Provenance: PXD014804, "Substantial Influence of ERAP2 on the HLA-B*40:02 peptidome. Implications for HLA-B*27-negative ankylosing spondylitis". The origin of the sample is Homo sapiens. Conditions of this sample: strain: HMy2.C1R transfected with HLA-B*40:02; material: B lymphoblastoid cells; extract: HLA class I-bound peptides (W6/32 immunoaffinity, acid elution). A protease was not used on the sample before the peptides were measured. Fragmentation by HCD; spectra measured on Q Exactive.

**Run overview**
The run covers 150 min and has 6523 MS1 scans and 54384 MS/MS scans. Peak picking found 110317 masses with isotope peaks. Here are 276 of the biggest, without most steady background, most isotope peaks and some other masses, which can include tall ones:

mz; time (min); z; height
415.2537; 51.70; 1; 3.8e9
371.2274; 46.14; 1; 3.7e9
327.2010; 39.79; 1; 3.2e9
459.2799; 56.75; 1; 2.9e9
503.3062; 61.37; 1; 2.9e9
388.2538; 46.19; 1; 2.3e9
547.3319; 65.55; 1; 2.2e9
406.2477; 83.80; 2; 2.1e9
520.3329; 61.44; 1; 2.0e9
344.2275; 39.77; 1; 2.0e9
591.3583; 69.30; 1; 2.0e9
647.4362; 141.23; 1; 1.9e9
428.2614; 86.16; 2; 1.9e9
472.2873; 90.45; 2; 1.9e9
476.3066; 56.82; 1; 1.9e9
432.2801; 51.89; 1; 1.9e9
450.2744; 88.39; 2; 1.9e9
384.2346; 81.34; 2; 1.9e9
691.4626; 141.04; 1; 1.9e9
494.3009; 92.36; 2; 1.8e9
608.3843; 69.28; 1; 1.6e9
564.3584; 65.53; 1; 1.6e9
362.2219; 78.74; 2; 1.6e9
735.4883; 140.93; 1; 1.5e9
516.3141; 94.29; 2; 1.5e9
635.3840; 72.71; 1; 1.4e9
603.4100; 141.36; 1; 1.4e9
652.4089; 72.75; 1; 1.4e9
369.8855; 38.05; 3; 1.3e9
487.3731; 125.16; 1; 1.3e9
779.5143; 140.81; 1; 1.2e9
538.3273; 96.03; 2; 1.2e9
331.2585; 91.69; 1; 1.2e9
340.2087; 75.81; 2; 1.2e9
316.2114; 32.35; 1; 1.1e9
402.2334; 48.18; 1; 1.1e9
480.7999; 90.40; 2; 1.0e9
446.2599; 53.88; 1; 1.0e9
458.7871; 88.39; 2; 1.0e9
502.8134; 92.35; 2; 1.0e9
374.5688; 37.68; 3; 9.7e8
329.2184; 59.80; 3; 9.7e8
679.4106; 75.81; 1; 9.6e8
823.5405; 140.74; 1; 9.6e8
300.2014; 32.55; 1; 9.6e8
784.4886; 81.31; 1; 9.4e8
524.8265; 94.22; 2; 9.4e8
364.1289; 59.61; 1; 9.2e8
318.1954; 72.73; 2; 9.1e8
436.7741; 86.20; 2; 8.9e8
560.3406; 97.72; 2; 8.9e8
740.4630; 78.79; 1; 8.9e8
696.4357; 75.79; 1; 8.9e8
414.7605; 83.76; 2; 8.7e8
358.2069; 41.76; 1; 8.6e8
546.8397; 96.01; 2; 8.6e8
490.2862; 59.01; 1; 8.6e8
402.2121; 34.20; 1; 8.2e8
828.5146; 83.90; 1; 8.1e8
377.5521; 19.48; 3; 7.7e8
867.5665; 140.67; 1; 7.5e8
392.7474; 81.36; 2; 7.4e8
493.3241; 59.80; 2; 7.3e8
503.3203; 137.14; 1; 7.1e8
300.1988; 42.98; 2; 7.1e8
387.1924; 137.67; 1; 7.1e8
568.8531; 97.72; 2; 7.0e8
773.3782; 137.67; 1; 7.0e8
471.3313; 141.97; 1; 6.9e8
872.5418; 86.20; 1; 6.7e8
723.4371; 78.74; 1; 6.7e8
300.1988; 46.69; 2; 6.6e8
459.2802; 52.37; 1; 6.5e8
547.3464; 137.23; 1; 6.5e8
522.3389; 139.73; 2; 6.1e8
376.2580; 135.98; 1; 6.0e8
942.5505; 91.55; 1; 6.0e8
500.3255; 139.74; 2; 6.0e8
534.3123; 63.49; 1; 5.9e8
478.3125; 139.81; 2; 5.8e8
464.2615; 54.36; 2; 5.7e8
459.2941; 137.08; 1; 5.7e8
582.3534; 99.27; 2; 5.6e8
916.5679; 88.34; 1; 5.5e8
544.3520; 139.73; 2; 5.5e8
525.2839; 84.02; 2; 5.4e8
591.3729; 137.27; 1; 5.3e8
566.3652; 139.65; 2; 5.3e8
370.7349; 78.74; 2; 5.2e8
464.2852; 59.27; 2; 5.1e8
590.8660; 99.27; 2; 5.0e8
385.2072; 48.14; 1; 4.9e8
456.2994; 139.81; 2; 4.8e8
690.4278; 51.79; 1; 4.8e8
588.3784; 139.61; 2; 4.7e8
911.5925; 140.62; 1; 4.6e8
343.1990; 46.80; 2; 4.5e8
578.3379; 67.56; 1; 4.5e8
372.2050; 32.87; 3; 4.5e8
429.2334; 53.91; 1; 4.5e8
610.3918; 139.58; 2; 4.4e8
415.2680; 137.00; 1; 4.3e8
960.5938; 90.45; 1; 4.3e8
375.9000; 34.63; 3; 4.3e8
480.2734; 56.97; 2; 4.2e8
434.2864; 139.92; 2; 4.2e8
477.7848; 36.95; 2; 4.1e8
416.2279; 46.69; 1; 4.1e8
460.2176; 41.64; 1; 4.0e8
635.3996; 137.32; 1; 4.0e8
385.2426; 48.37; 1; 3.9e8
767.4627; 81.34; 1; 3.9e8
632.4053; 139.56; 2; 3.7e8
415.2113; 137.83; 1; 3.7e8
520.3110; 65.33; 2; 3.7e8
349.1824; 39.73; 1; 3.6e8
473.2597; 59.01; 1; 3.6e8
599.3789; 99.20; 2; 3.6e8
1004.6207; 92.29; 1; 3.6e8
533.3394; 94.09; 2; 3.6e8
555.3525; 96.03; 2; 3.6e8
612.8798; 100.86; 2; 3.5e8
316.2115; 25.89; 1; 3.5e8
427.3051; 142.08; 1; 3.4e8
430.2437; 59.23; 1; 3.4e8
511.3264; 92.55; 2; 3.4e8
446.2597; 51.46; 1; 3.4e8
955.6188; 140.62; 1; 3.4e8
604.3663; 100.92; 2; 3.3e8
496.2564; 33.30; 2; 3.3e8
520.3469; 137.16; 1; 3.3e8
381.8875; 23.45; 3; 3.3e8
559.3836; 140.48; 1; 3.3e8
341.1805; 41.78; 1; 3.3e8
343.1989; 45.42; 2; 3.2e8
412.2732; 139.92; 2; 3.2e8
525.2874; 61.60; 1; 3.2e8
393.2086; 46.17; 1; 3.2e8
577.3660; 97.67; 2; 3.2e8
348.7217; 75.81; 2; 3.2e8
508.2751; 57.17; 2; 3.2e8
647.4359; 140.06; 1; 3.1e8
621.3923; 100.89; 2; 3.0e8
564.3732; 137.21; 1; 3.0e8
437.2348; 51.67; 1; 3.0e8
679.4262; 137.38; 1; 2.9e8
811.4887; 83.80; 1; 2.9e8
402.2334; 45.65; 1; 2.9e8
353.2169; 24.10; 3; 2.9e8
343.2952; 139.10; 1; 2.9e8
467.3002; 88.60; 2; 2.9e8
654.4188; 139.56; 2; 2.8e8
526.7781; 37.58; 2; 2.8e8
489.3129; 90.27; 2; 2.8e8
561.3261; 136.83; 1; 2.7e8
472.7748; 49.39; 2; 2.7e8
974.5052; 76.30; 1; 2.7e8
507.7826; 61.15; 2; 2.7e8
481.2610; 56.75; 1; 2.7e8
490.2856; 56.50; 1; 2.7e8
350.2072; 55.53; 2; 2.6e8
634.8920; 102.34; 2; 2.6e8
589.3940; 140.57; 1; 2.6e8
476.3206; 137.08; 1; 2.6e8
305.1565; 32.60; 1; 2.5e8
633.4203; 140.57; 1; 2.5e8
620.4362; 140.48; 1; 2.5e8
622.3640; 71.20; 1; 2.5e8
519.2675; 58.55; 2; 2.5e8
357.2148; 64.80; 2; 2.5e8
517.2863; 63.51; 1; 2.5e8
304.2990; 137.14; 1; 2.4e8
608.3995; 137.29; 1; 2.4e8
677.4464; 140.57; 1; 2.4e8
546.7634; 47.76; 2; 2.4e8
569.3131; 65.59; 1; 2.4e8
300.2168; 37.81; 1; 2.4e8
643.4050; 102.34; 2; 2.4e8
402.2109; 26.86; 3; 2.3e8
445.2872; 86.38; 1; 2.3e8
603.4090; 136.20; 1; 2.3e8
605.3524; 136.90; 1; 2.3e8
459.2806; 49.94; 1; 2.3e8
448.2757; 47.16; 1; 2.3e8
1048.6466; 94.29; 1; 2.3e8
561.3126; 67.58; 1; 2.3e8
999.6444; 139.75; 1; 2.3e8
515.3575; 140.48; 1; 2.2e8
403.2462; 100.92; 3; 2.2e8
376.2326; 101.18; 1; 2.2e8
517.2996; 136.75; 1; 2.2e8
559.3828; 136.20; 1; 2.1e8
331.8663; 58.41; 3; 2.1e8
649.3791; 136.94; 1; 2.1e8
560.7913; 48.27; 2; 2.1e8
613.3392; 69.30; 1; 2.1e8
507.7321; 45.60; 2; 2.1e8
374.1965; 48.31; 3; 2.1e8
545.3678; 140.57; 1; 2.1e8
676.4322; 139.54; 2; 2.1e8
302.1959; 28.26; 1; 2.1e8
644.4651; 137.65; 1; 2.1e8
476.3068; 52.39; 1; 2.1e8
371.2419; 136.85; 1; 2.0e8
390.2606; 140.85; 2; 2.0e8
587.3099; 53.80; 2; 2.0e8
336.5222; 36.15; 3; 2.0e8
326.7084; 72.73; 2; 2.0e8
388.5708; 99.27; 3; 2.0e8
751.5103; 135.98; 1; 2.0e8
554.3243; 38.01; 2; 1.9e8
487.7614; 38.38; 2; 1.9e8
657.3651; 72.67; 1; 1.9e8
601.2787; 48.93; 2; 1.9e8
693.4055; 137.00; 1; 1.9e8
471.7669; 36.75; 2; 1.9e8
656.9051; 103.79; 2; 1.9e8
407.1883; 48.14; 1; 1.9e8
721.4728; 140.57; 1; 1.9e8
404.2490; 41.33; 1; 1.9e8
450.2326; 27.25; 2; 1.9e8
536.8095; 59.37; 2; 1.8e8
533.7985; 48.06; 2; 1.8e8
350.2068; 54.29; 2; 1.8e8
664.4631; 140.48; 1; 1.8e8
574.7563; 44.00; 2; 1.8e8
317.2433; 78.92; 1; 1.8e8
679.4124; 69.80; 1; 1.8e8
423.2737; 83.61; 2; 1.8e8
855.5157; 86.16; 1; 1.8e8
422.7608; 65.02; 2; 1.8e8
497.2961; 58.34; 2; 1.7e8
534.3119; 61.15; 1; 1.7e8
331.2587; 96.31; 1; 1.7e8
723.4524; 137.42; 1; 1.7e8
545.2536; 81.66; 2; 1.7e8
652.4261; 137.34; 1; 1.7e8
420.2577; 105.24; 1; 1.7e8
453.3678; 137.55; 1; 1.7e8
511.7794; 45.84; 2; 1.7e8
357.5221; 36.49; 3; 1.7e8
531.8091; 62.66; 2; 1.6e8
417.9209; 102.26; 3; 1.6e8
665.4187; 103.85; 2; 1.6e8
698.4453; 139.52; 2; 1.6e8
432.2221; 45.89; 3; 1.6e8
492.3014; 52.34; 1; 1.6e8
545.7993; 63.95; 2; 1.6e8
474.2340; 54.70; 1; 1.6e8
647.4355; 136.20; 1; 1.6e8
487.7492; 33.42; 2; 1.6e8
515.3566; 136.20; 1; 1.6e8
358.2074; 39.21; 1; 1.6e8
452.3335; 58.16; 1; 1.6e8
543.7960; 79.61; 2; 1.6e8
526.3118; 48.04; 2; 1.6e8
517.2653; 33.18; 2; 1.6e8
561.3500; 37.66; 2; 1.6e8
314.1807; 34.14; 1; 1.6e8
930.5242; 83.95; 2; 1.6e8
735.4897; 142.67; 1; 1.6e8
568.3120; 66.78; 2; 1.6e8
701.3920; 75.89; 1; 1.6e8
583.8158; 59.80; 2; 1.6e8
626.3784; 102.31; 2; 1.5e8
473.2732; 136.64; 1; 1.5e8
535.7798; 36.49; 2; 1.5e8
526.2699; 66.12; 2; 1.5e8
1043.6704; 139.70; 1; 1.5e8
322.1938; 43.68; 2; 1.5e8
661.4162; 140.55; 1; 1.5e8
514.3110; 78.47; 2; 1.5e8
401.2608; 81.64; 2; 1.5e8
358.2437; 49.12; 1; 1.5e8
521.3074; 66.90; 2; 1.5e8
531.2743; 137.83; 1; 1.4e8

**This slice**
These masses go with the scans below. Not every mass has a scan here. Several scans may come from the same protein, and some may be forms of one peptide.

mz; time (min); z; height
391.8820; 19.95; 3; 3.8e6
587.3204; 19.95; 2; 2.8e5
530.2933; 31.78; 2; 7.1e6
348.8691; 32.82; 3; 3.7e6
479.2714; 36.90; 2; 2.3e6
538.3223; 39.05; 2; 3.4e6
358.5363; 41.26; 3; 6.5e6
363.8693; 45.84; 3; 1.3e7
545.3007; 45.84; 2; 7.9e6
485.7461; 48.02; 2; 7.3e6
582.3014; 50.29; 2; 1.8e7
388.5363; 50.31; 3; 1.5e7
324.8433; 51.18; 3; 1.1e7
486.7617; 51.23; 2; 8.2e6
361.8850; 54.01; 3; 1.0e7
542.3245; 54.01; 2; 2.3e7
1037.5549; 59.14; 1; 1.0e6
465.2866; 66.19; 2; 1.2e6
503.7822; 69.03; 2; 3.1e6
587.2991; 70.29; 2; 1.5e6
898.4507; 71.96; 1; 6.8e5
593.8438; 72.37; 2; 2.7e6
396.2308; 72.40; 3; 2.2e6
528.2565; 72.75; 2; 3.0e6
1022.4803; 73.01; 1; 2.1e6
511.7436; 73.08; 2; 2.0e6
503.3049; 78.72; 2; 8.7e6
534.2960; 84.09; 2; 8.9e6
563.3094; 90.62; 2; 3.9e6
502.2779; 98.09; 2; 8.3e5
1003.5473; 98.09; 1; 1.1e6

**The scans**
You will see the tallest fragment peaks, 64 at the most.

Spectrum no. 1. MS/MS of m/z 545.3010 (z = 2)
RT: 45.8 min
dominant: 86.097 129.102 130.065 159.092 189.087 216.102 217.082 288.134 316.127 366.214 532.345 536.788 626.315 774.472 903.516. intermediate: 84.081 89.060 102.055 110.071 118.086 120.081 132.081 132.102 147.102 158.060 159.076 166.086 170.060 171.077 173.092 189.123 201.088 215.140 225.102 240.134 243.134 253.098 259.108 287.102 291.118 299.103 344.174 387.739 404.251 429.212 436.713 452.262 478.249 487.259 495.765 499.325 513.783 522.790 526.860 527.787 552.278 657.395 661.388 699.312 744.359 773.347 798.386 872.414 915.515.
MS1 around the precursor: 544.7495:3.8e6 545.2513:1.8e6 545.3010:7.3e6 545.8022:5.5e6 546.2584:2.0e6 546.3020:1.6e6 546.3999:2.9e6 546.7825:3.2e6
Fragment matches: 118.086 [y1], 189.123 [y2], 404.251 [y4], 532.345 [y5], 661.388 [y6], 774.472 [y7], 387.739 [y7(2+)], 903.516 [y8], 452.262 [y8(2+)], 316.127 [b2], 429.212 [b3], 478.249 [b8-NH3(2+)], 288.134 [a2], 536.788 [precursor-NH3(2+)], 159.076 [int(SA)], 215.140 [int(EL-CO)], 243.134 [int(EL)], 499.325 [int(LEKK)], 84.081 [imm(K-NH3)], 86.097 [imm(L/I)], 102.055 [imm(E)], 159.092 [imm(W)]
First choice: WELEKKSAV
Assignment confidence: near certain, 99%
Other contenders: none found
Protein: Eukaryotic translation initiation factor 3 subunit H (EIF3H, O15372)

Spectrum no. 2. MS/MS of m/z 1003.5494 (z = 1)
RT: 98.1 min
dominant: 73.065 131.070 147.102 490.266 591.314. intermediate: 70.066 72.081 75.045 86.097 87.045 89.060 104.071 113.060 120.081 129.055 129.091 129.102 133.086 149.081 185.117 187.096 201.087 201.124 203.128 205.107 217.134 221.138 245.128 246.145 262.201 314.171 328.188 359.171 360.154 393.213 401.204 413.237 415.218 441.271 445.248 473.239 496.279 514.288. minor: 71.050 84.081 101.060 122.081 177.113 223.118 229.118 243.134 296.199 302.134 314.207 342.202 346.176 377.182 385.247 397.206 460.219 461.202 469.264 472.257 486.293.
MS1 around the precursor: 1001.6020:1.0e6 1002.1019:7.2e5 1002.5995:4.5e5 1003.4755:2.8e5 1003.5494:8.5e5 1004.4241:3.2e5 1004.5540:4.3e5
Fragment matches: 246.145 [y2], 393.213 [y3], 490.266 [y4], 591.314 [y5], 201.087 [b2], 314.171 [b3], 413.237 [b4], 514.288 [b5], 472.257 [y4-H2O], 473.239 [y4-NH3], 496.279 [b5-H2O], 385.247 [a4], 486.293 [a5], 296.199 [int(IVT-H2O)], 314.207 [int(IVT)], 342.202 [int(EIV)], 346.176 [int(TPF)], 359.171 [int(PFN)], 445.248 [int(VTPF)], 460.219 [int(TPFN)], 70.066 [imm(P)], 72.081 [imm(V)], 86.097 [imm(L/I)], 120.081 [imm(F)]
First choice: AEIVTPFNI
Assignment confidence: near certain, 99%
Other contenders: none found
Protein: DNA-directed RNA polymerase II subunit RPB1 (POLR2A, P24928)

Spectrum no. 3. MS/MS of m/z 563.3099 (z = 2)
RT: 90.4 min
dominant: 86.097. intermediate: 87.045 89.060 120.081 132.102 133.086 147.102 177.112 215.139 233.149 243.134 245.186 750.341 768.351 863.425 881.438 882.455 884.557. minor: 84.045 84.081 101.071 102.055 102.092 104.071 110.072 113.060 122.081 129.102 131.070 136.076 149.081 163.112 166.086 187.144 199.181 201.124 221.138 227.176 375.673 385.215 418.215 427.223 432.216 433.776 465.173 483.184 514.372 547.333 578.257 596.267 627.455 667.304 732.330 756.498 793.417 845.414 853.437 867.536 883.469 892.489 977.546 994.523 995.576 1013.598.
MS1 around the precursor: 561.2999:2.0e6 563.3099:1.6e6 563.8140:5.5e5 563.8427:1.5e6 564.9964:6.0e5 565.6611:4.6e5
Fragment matches: 132.102 [y1], 245.186 [y2], 867.536 [y8], 483.184 [b4], 596.267 [b5], 667.304 [b6], 768.351 [b7], 881.438 [b8], 994.523 [b9], 227.176 [y2-H2O], 465.173 [b4-H2O], 578.257 [b5-H2O], 750.341 [b7-H2O], 375.673 [b7-H2O(2+)], 863.425 [b8-H2O], 432.216 [b8-H2O(2+)], 102.055 [a1], 853.437 [a8], 187.144 [int(TL-CO)], 201.124 [int(SI)], 215.139 [int(TL)], 84.045 [imm(E-H2O)], 86.097 [imm(L/I)], 110.072 [imm(H)]
First choice: EEHSIATLLL
Assignment confidence: near certain, 99%
Other contenders: none found
Protein: NudC domain-containing protein 1 (NUDCD1, Q96RS6)
Probably co-isolated: IEQEIRILL (2+), giving 243.134 [b2], 514.372 [y4], 627.455 [y5], 756.498 [y6], 884.557 [y7], 1013.598 [y8]

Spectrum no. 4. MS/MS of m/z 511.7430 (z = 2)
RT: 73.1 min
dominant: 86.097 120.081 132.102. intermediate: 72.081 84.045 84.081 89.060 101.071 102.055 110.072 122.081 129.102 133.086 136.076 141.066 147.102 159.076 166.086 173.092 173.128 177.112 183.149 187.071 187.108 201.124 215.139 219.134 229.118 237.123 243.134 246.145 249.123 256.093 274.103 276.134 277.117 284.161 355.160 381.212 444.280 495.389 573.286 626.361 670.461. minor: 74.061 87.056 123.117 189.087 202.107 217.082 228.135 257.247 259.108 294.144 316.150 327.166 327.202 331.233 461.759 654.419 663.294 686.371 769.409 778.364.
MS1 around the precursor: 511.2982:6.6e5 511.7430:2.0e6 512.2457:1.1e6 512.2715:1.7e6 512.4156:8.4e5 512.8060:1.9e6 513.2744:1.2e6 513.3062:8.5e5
Fragment matches: 132.102 [y1], 246.145 [y2], 187.071 [b2], 274.103 [b3], 228.135 [y2-H2O], 229.118 [y2-NH3], 256.093 [b3-H2O], 355.160 [b4-H2O], 159.076 [a2], 187.108 [int(SV)], 189.087 [int(ES-CO)], 217.082 [int(ES)], 249.123 [int(EF-CO)], 259.108 [int(EF-H2O)], 276.134 [int(FQ)], 277.117 [int(EF)], 316.150 [int(ESV)], 72.081 [imm(V)], 84.045 [imm(E-H2O)], 86.097 [imm(L/I)], 87.056 [imm(N)], 101.071 [imm(Q)], 102.055 [imm(E)], 120.081 [imm(F)]
First choice: GESVEFQNL
Assignment confidence: very likely, 90%
Other contenders: none found
Protein: DNA-directed RNA polymerase II subunit RPB1 (POLR2A, P24928)

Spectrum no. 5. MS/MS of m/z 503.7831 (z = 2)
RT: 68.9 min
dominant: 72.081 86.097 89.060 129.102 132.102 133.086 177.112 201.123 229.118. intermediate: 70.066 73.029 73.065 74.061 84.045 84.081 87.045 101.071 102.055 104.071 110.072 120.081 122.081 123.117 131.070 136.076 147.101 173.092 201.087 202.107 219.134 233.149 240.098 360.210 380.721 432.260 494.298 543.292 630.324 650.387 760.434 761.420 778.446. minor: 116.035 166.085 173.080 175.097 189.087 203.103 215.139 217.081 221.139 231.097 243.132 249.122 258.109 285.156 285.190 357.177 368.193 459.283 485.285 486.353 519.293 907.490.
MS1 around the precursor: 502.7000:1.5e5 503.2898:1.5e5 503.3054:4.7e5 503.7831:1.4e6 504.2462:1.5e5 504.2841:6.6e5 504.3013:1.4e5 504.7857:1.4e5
Fragment matches: 132.102 [y1], 219.134 [y2], 494.298 [y4], 650.387 [y6], 778.446 [y7], 907.490 [y8], 229.118 [b2], 357.177 [b3], 760.434 [y7-H2O], 761.420 [y7-NH3], 380.721 [y7-H2O(2+)], 201.123 [a2], 240.098 [int(EQ-H2O)], 258.109 [int(EQ)], 285.156 [int(QGV)], 285.190 [int(GVK)], 432.260 [int(GVKF)], 72.081 [imm(V)], 84.045 [imm(E-H2O)], 84.081 [imm(K-NH3)], 86.097 [imm(L/I)], 101.071 [imm(Q)], 102.055 [imm(E)], 120.081 [imm(F)]
First choice: VEQGVKFSL
Assignment confidence: near certain, 99%
Other contenders: none found
Protein: Transmembrane emp24 domain-containing protein 3 (TMED3, Q9Y3Q3)

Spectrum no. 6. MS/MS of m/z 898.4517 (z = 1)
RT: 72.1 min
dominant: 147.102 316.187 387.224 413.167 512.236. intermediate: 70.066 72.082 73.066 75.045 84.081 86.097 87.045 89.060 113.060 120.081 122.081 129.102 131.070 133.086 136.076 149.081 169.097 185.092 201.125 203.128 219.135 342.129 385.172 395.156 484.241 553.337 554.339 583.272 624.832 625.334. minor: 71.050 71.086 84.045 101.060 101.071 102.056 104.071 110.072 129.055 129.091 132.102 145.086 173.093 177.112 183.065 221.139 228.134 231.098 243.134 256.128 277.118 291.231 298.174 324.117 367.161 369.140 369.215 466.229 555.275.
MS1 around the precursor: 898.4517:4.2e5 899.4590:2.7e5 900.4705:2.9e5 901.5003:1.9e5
Fragment matches: 132.102 [y1], 219.135 [y2], 316.187 [y3], 387.224 [y4], 342.129 [b3], 413.167 [b4], 512.236 [b5], 583.272 [b6], 201.125 [y2-H2O], 298.174 [y3-H2O], 369.215 [y4-H2O], 395.156 [b4-H2O], 84.045 [a1], 385.172 [a4], 484.241 [a5], 555.275 [a6], 169.097 [int(AP)], 173.093 [int(TA)], 185.092 [int(PS)], 231.098 [int(ET)], 256.128 [int(APS)], 70.066 [imm(P)], 72.082 [imm(V)], 86.097 [imm(L/I)], 101.071 [imm(Q)], 102.056 [imm(E)]
First choice: [-17.0265]-QETAVAPSL
Assignment confidence: near certain, 99%
Other contenders: none found
Protein: Microtubule-associated protein RP/EB family member 1 (MAPRE1, Q15691)

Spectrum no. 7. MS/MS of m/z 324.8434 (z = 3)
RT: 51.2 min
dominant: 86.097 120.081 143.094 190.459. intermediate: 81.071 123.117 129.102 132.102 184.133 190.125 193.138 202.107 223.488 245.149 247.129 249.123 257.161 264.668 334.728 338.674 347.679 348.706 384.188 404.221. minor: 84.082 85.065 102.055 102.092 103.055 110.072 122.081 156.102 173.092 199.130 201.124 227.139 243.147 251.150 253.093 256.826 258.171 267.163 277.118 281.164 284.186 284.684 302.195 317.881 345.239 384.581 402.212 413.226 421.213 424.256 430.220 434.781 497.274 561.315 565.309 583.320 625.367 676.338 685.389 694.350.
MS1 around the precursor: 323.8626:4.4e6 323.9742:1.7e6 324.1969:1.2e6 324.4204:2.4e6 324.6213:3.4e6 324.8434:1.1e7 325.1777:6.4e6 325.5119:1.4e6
Fragment matches: 132.102 [y1], 247.129 [y2], 384.188 [y3], 497.274 [y4], 625.367 [y5], 348.706 [y6(2+)], 413.226 [y7(2+)], 277.118 [b2], 421.213 [b7(2+)], 404.221 [y7-H2O(2+)], 249.123 [a2], 84.082 [imm(K-NH3)], 86.097 [imm(L/I)], 102.055 [imm(E)], 110.072 [imm(H)], 120.081 [imm(F)]
First choice: FEAKIHDL
Assignment confidence: near certain, 99%
Other contenders: none found
Protein: Disks large homolog 1 (DLG1, Q12959) (or a close relative)

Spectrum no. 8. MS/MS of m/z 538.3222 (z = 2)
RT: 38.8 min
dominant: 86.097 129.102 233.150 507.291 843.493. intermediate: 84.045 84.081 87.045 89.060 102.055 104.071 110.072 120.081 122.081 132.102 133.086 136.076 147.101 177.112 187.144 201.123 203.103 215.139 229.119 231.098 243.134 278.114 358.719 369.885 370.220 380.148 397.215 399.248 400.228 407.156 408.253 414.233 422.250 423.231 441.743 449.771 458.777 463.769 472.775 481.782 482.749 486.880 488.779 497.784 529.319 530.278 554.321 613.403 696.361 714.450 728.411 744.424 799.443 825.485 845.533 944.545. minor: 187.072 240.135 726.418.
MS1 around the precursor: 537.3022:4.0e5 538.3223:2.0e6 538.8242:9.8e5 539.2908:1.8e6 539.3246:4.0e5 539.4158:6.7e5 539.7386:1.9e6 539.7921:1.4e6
Fragment matches: 132.102 [y1], 233.150 [y2], 231.098 [b2], 744.424 [b7], 843.493 [b8], 422.250 [b8(2+)], 944.545 [b9], 472.775 [b9(2+)], 215.139 [y2-H2O], 726.418 [b7-H2O], 825.485 [b8-H2O], 463.769 [b9-H2O(2+)], 203.103 [a2], 529.319 [precursor-H2O(2+)], 201.123 [int(VT)], 84.045 [imm(E-H2O)], 84.081 [imm(K-NH3)], 86.097 [imm(L/I)], 102.055 [imm(E)]
First choice: TEKKASVVTL
Assignment confidence: very likely, 90%
Other contenders: none found
Protein: Cytoplasmic dynein 1 heavy chain 1 (DYNC1H1, Q14204)

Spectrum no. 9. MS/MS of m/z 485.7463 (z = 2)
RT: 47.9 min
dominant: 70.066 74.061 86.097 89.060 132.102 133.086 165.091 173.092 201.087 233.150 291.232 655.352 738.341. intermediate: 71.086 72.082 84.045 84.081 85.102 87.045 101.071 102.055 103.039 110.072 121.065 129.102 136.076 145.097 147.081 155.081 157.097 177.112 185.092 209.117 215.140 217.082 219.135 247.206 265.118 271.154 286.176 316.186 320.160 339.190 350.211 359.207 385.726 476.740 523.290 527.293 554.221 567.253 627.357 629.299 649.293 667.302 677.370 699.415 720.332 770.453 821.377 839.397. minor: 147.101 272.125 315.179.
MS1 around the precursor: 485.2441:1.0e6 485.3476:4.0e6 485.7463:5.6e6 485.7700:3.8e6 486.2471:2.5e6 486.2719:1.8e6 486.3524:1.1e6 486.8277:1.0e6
Fragment matches: 132.102 [y1], 233.150 [y2], 201.087 [b2], 554.221 [b5], 667.302 [b6], 738.341 [b7], 839.397 [b8], 215.140 [y2-H2O], 286.176 [y3-H2O], 649.293 [b6-H2O], 720.332 [b7-H2O], 821.377 [b8-H2O], 173.092 [a2], 476.740 [precursor-H2O(2+)], 74.061 [imm(T)], 84.045 [imm(E-H2O)], 86.097 [imm(L/I)], 102.055 [imm(E)], 110.072 [imm(H)]
First choice: AEEHSIATL
Assignment confidence: near certain, 99%
Other contenders: none found
Protein: NudC domain-containing protein 1 (NUDCD1, Q96RS6)

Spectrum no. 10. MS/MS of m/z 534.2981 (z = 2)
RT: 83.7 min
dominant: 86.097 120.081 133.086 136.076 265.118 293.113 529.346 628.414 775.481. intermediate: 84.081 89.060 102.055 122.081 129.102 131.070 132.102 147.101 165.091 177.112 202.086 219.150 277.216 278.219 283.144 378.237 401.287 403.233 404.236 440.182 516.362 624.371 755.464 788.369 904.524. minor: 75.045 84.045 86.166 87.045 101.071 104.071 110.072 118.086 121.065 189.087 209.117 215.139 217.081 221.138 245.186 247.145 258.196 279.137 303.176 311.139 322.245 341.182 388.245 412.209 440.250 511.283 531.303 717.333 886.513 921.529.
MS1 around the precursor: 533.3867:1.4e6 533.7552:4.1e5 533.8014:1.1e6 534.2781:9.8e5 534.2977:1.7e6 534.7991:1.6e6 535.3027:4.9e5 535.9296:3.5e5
Fragment matches: 132.102 [y1], 245.186 [y2], 401.287 [y3], 529.346 [y4], 628.414 [y5], 775.481 [y6], 388.245 [y6(2+)], 904.524 [y7], 293.113 [b2], 440.182 [b3], 412.209 [b6(2+)], 886.513 [y7-H2O], 265.118 [a2], 219.150 [int(FV-CO)], 247.145 [int(FV)], 531.303 [int(FVQR)], 84.045 [imm(E-H2O)], 86.097 [imm(L/I)], 101.071 [imm(Q)], 102.055 [imm(E)], 120.081 [imm(F)], 136.076 [imm(Y)]
First choice: YEFVQRLL
Assignment confidence: near certain, 99%
Other contenders: none found
Protein: Cytoplasmic dynein 1 heavy chain 1 (DYNC1H1, Q14204)

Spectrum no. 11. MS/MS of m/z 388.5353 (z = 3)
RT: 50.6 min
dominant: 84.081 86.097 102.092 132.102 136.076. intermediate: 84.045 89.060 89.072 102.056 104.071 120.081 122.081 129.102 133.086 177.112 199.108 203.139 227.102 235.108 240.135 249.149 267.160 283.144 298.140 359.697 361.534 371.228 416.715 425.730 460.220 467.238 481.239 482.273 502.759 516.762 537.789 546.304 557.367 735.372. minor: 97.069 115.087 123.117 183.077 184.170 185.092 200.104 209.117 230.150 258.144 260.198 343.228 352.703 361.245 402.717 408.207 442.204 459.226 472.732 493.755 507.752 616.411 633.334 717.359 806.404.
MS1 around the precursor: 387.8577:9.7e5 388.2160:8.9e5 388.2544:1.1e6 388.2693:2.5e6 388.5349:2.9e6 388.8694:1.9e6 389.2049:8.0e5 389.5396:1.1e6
Fragment matches: 132.102 [y1], 203.139 [y2], 258.144 [b2], 735.372 [b6], 416.715 [b7(2+)], 481.239 [b8(2+)], 516.762 [b9(2+)], 240.135 [b2-H2O], 717.359 [b6-H2O], 408.207 [b7-NH3(2+)], 507.752 [b9-H2O(2+)], 230.150 [a2], 298.140 [int(PEA)], 84.045 [imm(E-H2O)], 84.081 [imm(K-NH3)], 86.097 [imm(L/I)], 102.056 [imm(E)], 120.081 [imm(F)]
First choice: KEKDFSPEAL
Assignment confidence: near certain, 99%
Other contenders: none found
Protein: Eukaryotic translation initiation factor 3 subunit H (EIF3H, O15372)

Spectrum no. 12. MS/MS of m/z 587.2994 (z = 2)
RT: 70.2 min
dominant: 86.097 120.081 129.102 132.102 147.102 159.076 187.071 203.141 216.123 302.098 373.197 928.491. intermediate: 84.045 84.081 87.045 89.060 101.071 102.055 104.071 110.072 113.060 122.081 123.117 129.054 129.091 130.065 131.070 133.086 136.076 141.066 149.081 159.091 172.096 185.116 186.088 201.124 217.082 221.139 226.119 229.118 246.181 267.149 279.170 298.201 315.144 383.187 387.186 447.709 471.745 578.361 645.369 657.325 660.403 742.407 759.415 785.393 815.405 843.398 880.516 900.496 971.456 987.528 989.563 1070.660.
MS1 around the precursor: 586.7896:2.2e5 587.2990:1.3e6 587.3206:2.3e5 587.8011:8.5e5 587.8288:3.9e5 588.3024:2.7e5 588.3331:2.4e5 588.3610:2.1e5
Fragment matches: 132.102 [y1], 203.141 [y2], 645.369 [y5], 759.415 [y6], 987.528 [y8], 187.071 [b2], 302.098 [b3], 657.325 [b6], 843.398 [b7], 971.456 [b8], 159.076 [a2], 815.405 [a7], 84.045 [imm(E-H2O)], 84.081 [imm(K-NH3)], 86.097 [imm(L/I)], 101.071 [imm(Q)], 102.055 [imm(E)], 159.091 [imm(W)]
First choice: GEDLNKWQAL
Assignment confidence: near certain, 99%
Other contenders: none found
Protein: Cytoplasmic dynein 1 heavy chain 1 (DYNC1H1, Q14204)

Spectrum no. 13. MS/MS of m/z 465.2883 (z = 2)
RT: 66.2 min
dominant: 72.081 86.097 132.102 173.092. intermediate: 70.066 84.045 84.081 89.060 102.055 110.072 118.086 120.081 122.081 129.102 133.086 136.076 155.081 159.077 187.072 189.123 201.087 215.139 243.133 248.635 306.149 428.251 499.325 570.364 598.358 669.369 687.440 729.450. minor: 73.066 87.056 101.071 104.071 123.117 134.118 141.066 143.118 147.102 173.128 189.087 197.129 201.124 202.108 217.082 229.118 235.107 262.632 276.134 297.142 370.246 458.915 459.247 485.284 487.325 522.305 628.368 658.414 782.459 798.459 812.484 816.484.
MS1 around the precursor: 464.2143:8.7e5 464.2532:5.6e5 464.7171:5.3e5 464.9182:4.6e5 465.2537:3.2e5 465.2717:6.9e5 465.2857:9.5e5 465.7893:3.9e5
Fragment matches: 118.086 [y1], 189.123 [y2], 487.325 [y5], 687.440 [y7], 816.484 [y8], 243.133 [b2], 628.368 [b6], 812.484 [b8], 215.139 [a2], 370.246 [int(KGIA)], 72.081 [imm(V)], 84.045 [imm(E-H2O)], 84.081 [imm(K-NH3)], 86.097 [imm(L/I)], 102.055 [imm(E)]
First choice: LESIKGIAV
Assignment confidence: near certain, 99%
Other contenders: none found
Protein: Sideroflexin-4 (SFXN4, Q6P4A7)

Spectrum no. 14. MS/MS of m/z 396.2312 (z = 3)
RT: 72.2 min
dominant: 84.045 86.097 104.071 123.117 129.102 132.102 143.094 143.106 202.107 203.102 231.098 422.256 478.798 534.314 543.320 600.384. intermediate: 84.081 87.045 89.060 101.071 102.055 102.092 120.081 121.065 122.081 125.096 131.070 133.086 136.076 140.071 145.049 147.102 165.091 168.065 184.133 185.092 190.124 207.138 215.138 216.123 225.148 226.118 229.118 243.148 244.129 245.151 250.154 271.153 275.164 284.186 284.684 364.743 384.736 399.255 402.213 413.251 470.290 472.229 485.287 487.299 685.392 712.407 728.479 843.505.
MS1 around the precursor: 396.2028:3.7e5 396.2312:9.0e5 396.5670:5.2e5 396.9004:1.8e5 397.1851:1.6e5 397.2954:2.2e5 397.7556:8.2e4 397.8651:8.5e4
Fragment matches: 132.102 [y1], 487.299 [y4], 600.384 [y5], 728.479 [y6], 364.743 [y6(2+)], 843.505 [y7], 422.256 [y7(2+)], 478.798 [y8(2+)], 543.320 [y9(2+)], 231.098 [b2], 413.251 [y7-H2O(2+)], 534.314 [y9-H2O(2+)], 203.102 [a2], 229.118 [int(LD)], 244.129 [int(DK)], 84.045 [imm(E-H2O)], 84.081 [imm(K-NH3)], 86.097 [imm(L/I)], 101.071 [imm(Q)], 102.055 [imm(E)]
First choice: TELDKIRQAL
Assignment confidence: near certain, 99%
Other contenders: none found
Protein: Cytoplasmic dynein 1 heavy chain 1 (DYNC1H1, Q14204)

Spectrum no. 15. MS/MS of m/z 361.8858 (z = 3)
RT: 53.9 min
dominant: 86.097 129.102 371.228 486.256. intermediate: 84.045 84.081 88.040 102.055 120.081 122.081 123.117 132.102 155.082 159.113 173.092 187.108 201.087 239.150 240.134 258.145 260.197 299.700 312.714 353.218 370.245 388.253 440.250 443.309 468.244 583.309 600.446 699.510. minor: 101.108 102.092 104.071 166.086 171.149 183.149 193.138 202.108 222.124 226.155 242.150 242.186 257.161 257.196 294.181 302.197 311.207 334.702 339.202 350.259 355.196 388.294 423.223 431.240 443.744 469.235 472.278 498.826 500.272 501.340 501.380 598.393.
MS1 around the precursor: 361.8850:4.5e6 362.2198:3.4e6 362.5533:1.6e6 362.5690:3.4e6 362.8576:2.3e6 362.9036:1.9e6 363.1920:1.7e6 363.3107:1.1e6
Fragment matches: 132.102 [y1], 260.197 [y2], 388.253 [y3], 501.340 [y4], 598.393 [y5], 299.700 [y5(2+)], 258.145 [b2], 371.228 [b3], 486.256 [b4], 583.309 [b5], 242.186 [y2-H2O], 370.245 [y3-H2O], 240.134 [b2-H2O], 353.218 [b3-H2O], 468.244 [b4-H2O], 101.108 [a1], 242.150 [int(IQ)], 257.161 [int(QK)], 339.202 [int(PIQ)], 84.045 [imm(E-H2O)], 84.081 [imm(K-NH3)], 86.097 [imm(L/I)], 88.040 [imm(D)], 102.055 [imm(E)]
First choice: KELDPIQKL
Assignment confidence: near certain, 99%
Other contenders: none found
Protein: ATP synthase peripheral stalk subunit F6, mitochondrial (ATP5PF, P18859)

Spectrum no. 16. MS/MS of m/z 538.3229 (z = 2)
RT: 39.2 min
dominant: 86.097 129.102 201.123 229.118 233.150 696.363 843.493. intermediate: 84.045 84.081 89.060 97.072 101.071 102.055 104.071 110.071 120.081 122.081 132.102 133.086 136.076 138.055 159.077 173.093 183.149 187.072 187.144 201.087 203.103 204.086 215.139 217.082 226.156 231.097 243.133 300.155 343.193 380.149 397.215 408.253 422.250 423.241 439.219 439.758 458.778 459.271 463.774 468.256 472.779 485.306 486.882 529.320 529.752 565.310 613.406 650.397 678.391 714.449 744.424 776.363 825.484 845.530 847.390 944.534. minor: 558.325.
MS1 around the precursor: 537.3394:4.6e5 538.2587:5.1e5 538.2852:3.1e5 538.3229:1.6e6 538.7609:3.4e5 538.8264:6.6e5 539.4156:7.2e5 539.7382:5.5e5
The same precursor as scan 8 and at about the same time. Recurring here: scan 8's b2, b7, b8, b8(2+), b9, b9(2+), y1 and y2.
Fragment matches: 132.102 [y1], 233.150 [y2], 231.097 [b2], 558.325 [b5], 744.424 [b7], 843.493 [b8], 422.250 [b8(2+)], 944.534 [b9], 472.779 [b9(2+)], 215.139 [y2-H2O], 825.484 [b8-H2O], 203.103 [a2], 529.320 [precursor-H2O(2+)], 84.045 [imm(E-H2O)], 84.081 [imm(K-NH3)], 86.097 [imm(L/I)], 102.055 [imm(E)]
First choice: TEKKASVVTL
Assignment confidence: near certain, 99%
Other contenders: none found
Protein: Cytoplasmic dynein 1 heavy chain 1 (DYNC1H1, Q14204)

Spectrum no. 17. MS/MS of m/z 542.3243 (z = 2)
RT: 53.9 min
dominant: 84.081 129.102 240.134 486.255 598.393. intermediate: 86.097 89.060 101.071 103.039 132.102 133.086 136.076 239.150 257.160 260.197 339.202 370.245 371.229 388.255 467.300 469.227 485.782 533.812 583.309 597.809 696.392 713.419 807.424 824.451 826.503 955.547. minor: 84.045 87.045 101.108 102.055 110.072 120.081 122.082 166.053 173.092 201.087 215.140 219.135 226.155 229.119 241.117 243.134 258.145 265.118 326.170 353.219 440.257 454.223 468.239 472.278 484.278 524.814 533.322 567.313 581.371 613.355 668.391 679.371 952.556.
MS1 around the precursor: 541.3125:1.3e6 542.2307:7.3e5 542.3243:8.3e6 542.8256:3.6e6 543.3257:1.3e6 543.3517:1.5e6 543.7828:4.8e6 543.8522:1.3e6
The same neutral mass as scan 15, in a different charge state and at about the same time. Shared peaks include scan 15's b2, b3, b4, b5, y1, y2, y3 and y5.
Fragment matches: 132.102 [y1], 260.197 [y2], 388.255 [y3], 598.393 [y5], 713.419 [y6], 826.503 [y7], 955.547 [y8], 258.145 [b2], 371.229 [b3], 486.255 [b4], 583.309 [b5], 696.392 [b6], 824.451 [b7], 370.245 [y3-H2O], 581.371 [y5-NH3], 240.134 [b2-H2O], 241.117 [b2-NH3], 353.219 [b3-H2O], 469.227 [b4-NH3], 679.371 [b6-NH3], 807.424 [b7-NH3], 101.108 [a1], 533.322 [precursor-H2O(2+)], 533.812 [precursor-NH3(2+)], 215.140 [int(EL-CO)], 229.119 [int(LD)], 243.134 [int(EL)], 257.160 [int(QK)], 326.170 [int(LDP)], 339.202 [int(PIQ)], 467.300 [int(PIQK)], 84.045 [imm(E-H2O)], 84.081 [imm(K-NH3)], 86.097 [imm(L/I)], 101.071 [imm(Q)], 102.055 [imm(E)]
First choice: KELDPIQKL
Assignment confidence: near certain, 99%
Other contenders: none found
Protein: ATP synthase peripheral stalk subunit F6, mitochondrial (ATP5PF, P18859)

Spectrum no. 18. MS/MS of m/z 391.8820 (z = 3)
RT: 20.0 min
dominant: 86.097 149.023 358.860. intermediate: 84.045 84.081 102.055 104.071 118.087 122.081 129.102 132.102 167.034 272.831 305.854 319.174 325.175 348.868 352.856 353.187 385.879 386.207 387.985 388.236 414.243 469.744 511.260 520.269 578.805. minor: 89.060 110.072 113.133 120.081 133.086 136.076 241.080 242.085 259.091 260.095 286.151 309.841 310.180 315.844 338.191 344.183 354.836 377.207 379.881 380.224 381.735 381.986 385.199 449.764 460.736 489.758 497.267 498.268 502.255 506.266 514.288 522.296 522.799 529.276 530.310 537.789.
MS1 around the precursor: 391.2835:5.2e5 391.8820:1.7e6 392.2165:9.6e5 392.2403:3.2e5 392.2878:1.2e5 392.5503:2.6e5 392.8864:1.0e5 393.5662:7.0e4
Fragment matches: 118.087 [y1], 380.224 [y6(2+)], 305.854 [y7(3+)], 522.799 [y8(2+)], 348.868 [y8(3+)], 259.091 [b2], 286.151 [b4(2+)], 449.764 [y7-NH3(2+)], 514.288 [y8-NH3(2+)], 241.080 [b2-H2O], 469.744 [b7-NH3(2+)], 520.269 [b8-NH3(2+)], 102.055 [a1], 385.879 [precursor-H2O(3+)], 386.207 [precursor-NH3(3+)], 84.045 [imm(E-H2O)]
First choice: EERRVRETV
Assignment confidence: near certain, 98%
Other contenders: none found
Protein: U3 small nucleolar RNA-associated protein NOL7 (NOL7, Q9UMY1)

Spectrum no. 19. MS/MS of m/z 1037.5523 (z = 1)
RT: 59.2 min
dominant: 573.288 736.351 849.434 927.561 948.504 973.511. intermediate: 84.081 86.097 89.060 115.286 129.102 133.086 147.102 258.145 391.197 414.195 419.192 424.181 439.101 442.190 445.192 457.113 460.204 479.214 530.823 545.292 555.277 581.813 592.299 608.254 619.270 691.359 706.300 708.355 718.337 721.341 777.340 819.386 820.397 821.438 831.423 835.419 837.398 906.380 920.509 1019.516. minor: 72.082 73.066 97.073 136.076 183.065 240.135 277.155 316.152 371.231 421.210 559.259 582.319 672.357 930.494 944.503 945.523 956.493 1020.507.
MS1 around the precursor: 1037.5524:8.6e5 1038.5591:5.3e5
Fragment matches: 258.145 [b2], 460.204 [b4], 573.288 [b5], 736.351 [b6], 849.434 [b7], 948.504 [b8], 442.190 [b4-H2O], 555.277 [b5-H2O], 718.337 [b6-H2O], 831.423 [b7-H2O], 930.494 [b8-H2O], 545.292 [a5], 708.355 [a6], 821.438 [a7], 920.509 [a8], 277.155 [int(IY)], 316.152 [int(SDI)], 445.192 [int(ESDI)], 479.214 [int(SDIY)], 72.082 [imm(V)], 84.081 [imm(K-NH3)], 86.097 [imm(L/I)], 136.076 [imm(Y)]
First choice: KESDIYIVA
Assignment confidence: near certain, 99%
Other contenders: none found
Protein: Serine/threonine-protein kinase RIO2 (RIOK2, Q9BVS4)

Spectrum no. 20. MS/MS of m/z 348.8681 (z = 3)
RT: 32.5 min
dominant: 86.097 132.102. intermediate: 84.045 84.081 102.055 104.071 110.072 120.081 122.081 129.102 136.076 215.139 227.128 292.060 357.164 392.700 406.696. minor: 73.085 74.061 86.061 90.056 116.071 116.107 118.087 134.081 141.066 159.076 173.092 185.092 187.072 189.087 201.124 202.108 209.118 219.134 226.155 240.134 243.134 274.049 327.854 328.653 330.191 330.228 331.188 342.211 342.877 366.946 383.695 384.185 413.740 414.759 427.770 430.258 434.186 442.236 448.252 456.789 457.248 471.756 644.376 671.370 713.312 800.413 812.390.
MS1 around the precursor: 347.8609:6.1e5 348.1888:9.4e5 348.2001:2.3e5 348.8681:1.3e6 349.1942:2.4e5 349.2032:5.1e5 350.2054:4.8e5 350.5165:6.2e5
Fragment matches: 132.102 [y1], 219.134 [y2], 243.134 [b2], 413.740 [b7(2+)], 457.248 [b8(2+)], 201.124 [y2-H2O], 448.252 [b8-H2O(2+)], 215.139 [a2], 74.061 [imm(T)], 84.045 [imm(E-H2O)], 84.081 [imm(K-NH3)], 86.097 [imm(L/I)], 102.055 [imm(E)]
First choice: LEKKETPSL
Assignment confidence: toss-up, 60%
Other contenders: none found
Protein: Tetratricopeptide repeat protein 27 (TTC27, Q6P3X3), if the peptide is right

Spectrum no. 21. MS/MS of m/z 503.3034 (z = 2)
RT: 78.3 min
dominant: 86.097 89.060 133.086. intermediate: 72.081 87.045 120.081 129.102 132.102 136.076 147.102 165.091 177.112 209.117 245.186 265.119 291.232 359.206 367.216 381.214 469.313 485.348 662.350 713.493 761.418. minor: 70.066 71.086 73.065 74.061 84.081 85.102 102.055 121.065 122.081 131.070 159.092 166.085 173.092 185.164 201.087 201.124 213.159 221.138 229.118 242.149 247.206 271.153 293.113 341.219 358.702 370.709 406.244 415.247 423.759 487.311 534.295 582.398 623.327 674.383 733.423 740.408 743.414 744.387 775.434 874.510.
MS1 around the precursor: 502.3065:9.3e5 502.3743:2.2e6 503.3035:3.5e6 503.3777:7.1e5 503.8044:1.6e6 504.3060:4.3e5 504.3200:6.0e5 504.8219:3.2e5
Fragment matches: 132.102 [y1], 245.186 [y2], 713.493 [y6], 293.113 [b2], 534.295 [b4], 662.350 [b5], 761.418 [b6], 381.214 [b6(2+)], 874.510 [b7], 743.414 [b6-H2O], 744.387 [b6-NH3], 265.119 [a2], 733.423 [a6], 185.164 [int(VL-CO)], 213.159 [int(VL)], 242.149 [int(LQ)], 341.219 [int(LQV)], 469.313 [int(KLQV)], 72.081 [imm(V)], 84.081 [imm(K-NH3)], 86.097 [imm(L/I)], 102.055 [imm(E)], 136.076 [imm(Y)]
First choice: YEKLQVLL
Assignment confidence: very likely, 95%
Other contenders: none found
Protein: Cytoplasmic dynein 1 heavy chain 1 (DYNC1H1, Q14204)

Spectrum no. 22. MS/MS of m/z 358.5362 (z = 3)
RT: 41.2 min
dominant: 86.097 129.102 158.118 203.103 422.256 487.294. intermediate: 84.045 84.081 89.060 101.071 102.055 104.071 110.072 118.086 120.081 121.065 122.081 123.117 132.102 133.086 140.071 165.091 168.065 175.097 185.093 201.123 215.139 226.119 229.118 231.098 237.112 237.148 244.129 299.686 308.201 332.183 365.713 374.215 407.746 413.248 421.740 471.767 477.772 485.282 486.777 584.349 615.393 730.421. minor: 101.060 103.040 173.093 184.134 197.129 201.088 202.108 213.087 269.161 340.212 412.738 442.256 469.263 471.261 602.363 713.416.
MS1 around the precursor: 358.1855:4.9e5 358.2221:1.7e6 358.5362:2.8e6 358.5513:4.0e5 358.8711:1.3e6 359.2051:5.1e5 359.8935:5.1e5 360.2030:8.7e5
Compared with scan 14, this peptide measures about 113.09 Da lighter. Shared peaks include that scan's b2. Moved by the same mass, divided by the ion's charge: scan 14's y4 to 374.215 (y3 here), y5 to 487.294 (y4 here), y6 to 615.393 (y5 here), y6(2+) to 308.201 (y5(2+) here), y7 to 730.421 (y6 here).
Fragment matches: 374.215 [y3], 487.294 [y4], 615.393 [y5], 308.201 [y5(2+)], 730.421 [y6], 365.713 [y6(2+)], 422.256 [y7(2+)], 486.777 [y8(2+)], 231.098 [b2], 201.088 [y2-NH3], 299.686 [y5-NH3(2+)], 413.248 [y7-H2O(2+)], 477.772 [y8-H2O(2+)], 213.087 [b2-H2O], 203.103 [a2], 201.123 [int(LD-CO)], 229.118 [int(LD)], 244.129 [int(DK)], 84.045 [imm(E-H2O)], 84.081 [imm(K-NH3)], 86.097 [imm(L/I)], 101.071 [imm(Q)], 102.055 [imm(E)]
First choice: TELDKIRQA
Assignment confidence: near certain, 99%
Other contenders: none found
Protein: Cytoplasmic dynein 1 heavy chain 1 (DYNC1H1, Q14204)

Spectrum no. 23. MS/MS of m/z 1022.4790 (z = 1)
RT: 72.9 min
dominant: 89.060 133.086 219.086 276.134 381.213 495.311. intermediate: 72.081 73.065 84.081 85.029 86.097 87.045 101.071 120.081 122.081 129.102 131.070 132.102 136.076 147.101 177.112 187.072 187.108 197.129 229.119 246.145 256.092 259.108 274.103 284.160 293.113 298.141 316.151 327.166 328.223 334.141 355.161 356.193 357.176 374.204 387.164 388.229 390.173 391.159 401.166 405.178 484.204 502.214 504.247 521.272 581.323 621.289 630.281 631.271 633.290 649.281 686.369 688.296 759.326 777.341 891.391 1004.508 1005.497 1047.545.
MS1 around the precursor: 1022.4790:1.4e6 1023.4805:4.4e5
The same neutral mass as scan 4, in a different charge state and at about the same time. Recurring here: scan 4's b2, b3, y1 and y2.
Fragment matches: 132.102 [y1], 246.145 [y2], 374.204 [y3], 521.272 [y4], 187.072 [b2], 274.103 [b3], 502.214 [b5], 649.281 [b6], 777.341 [b7], 891.391 [b8], 356.193 [y3-H2O], 504.247 [y4-NH3], 633.290 [y5-NH3], 355.161 [b4-H2O], 484.204 [b5-H2O], 631.271 [b6-H2O], 759.326 [b7-H2O], 621.289 [a6], 298.141 [int(ESV-H2O)], 316.151 [int(ESV)], 387.164 [int(EFQ-H2O)], 405.178 [int(EFQ)], 72.081 [imm(V)], 86.097 [imm(L/I)], 101.071 [imm(Q)], 120.081 [imm(F)]
First choice: GESVEFQNL
Assignment confidence: near certain, 99%
Other contenders: none found
Protein: DNA-directed RNA polymerase II subunit RPB1 (POLR2A, P24928)

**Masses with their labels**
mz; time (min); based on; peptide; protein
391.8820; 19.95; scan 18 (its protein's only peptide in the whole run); EERRVRETV; NOL7 (rests on one peptide)
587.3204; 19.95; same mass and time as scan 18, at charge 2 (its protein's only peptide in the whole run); EERRVRETV; NOL7 (rests on one peptide)
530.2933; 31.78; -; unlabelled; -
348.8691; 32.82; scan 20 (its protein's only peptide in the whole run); LEKKETPSL (uncertain); TTC27, if the peptide is right (rests on one peptide)
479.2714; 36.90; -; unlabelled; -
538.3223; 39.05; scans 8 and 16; TEKKASVVTL; DYNC1H1
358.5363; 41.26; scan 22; TELDKIRQA; DYNC1H1
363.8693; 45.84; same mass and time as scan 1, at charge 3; WELEKKSAV; EIF3H
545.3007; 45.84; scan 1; WELEKKSAV; EIF3H
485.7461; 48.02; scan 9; AEEHSIATL; NUDCD1
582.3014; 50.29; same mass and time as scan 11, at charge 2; KEKDFSPEAL; EIF3H
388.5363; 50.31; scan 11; KEKDFSPEAL; EIF3H
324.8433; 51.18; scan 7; FEAKIHDL; DLG1 (or a close relative)
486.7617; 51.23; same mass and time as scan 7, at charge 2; FEAKIHDL; DLG1 (or a close relative)
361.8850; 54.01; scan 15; KELDPIQKL; ATP5PF
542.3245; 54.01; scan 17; KELDPIQKL; ATP5PF
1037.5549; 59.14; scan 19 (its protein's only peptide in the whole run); KESDIYIVA; RIOK2 (rests on one peptide)
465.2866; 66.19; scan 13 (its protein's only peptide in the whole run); LESIKGIAV; SFXN4 (rests on one peptide)
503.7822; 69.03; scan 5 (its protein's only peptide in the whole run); VEQGVKFSL; TMED3 (rests on one peptide)
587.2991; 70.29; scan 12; GEDLNKWQAL; DYNC1H1
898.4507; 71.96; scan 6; [-17.0265]-QETAVAPSL; MAPRE1
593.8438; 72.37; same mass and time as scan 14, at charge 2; TELDKIRQAL; DYNC1H1
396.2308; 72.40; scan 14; TELDKIRQAL; DYNC1H1
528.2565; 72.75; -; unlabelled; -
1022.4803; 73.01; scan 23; GESVEFQNL; POLR2A
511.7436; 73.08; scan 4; GESVEFQNL; POLR2A
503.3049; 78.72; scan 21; YEKLQVLL; DYNC1H1
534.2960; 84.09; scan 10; YEFVQRLL; DYNC1H1
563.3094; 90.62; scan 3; EEHSIATLLL; NUDCD1
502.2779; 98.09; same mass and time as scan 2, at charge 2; AEIVTPFNI; POLR2A
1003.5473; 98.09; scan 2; AEIVTPFNI; POLR2A

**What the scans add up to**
- Scans 1 and 11: 2 peptides of Eukaryotic translation initiation factor 3 subunit H (EIF3H, O15372). These scans cover residues 178-187 and 216-224 of its 352 residues.
- Scans 2, 4 and 23: 2 peptides of DNA-directed RNA polymerase II subunit RPB1 (POLR2A, P24928). These scans cover residues 391-399 and 898-906 of its 1970 residues.
- Scans 3 and 9: 2 peptides of NudC domain-containing protein 1 (NUDCD1, Q96RS6). These scans cover residues 175-185 of its 583 residues.
- Scans 8, 10, 12, 14, 16, 21 and 22: 6 peptides of Cytoplasmic dynein 1 heavy chain 1 (DYNC1H1, Q14204). These scans cover residues 348-357, 427-434, 1073-1082, 1383-1390 and 4598-4607 of its 4646 residues.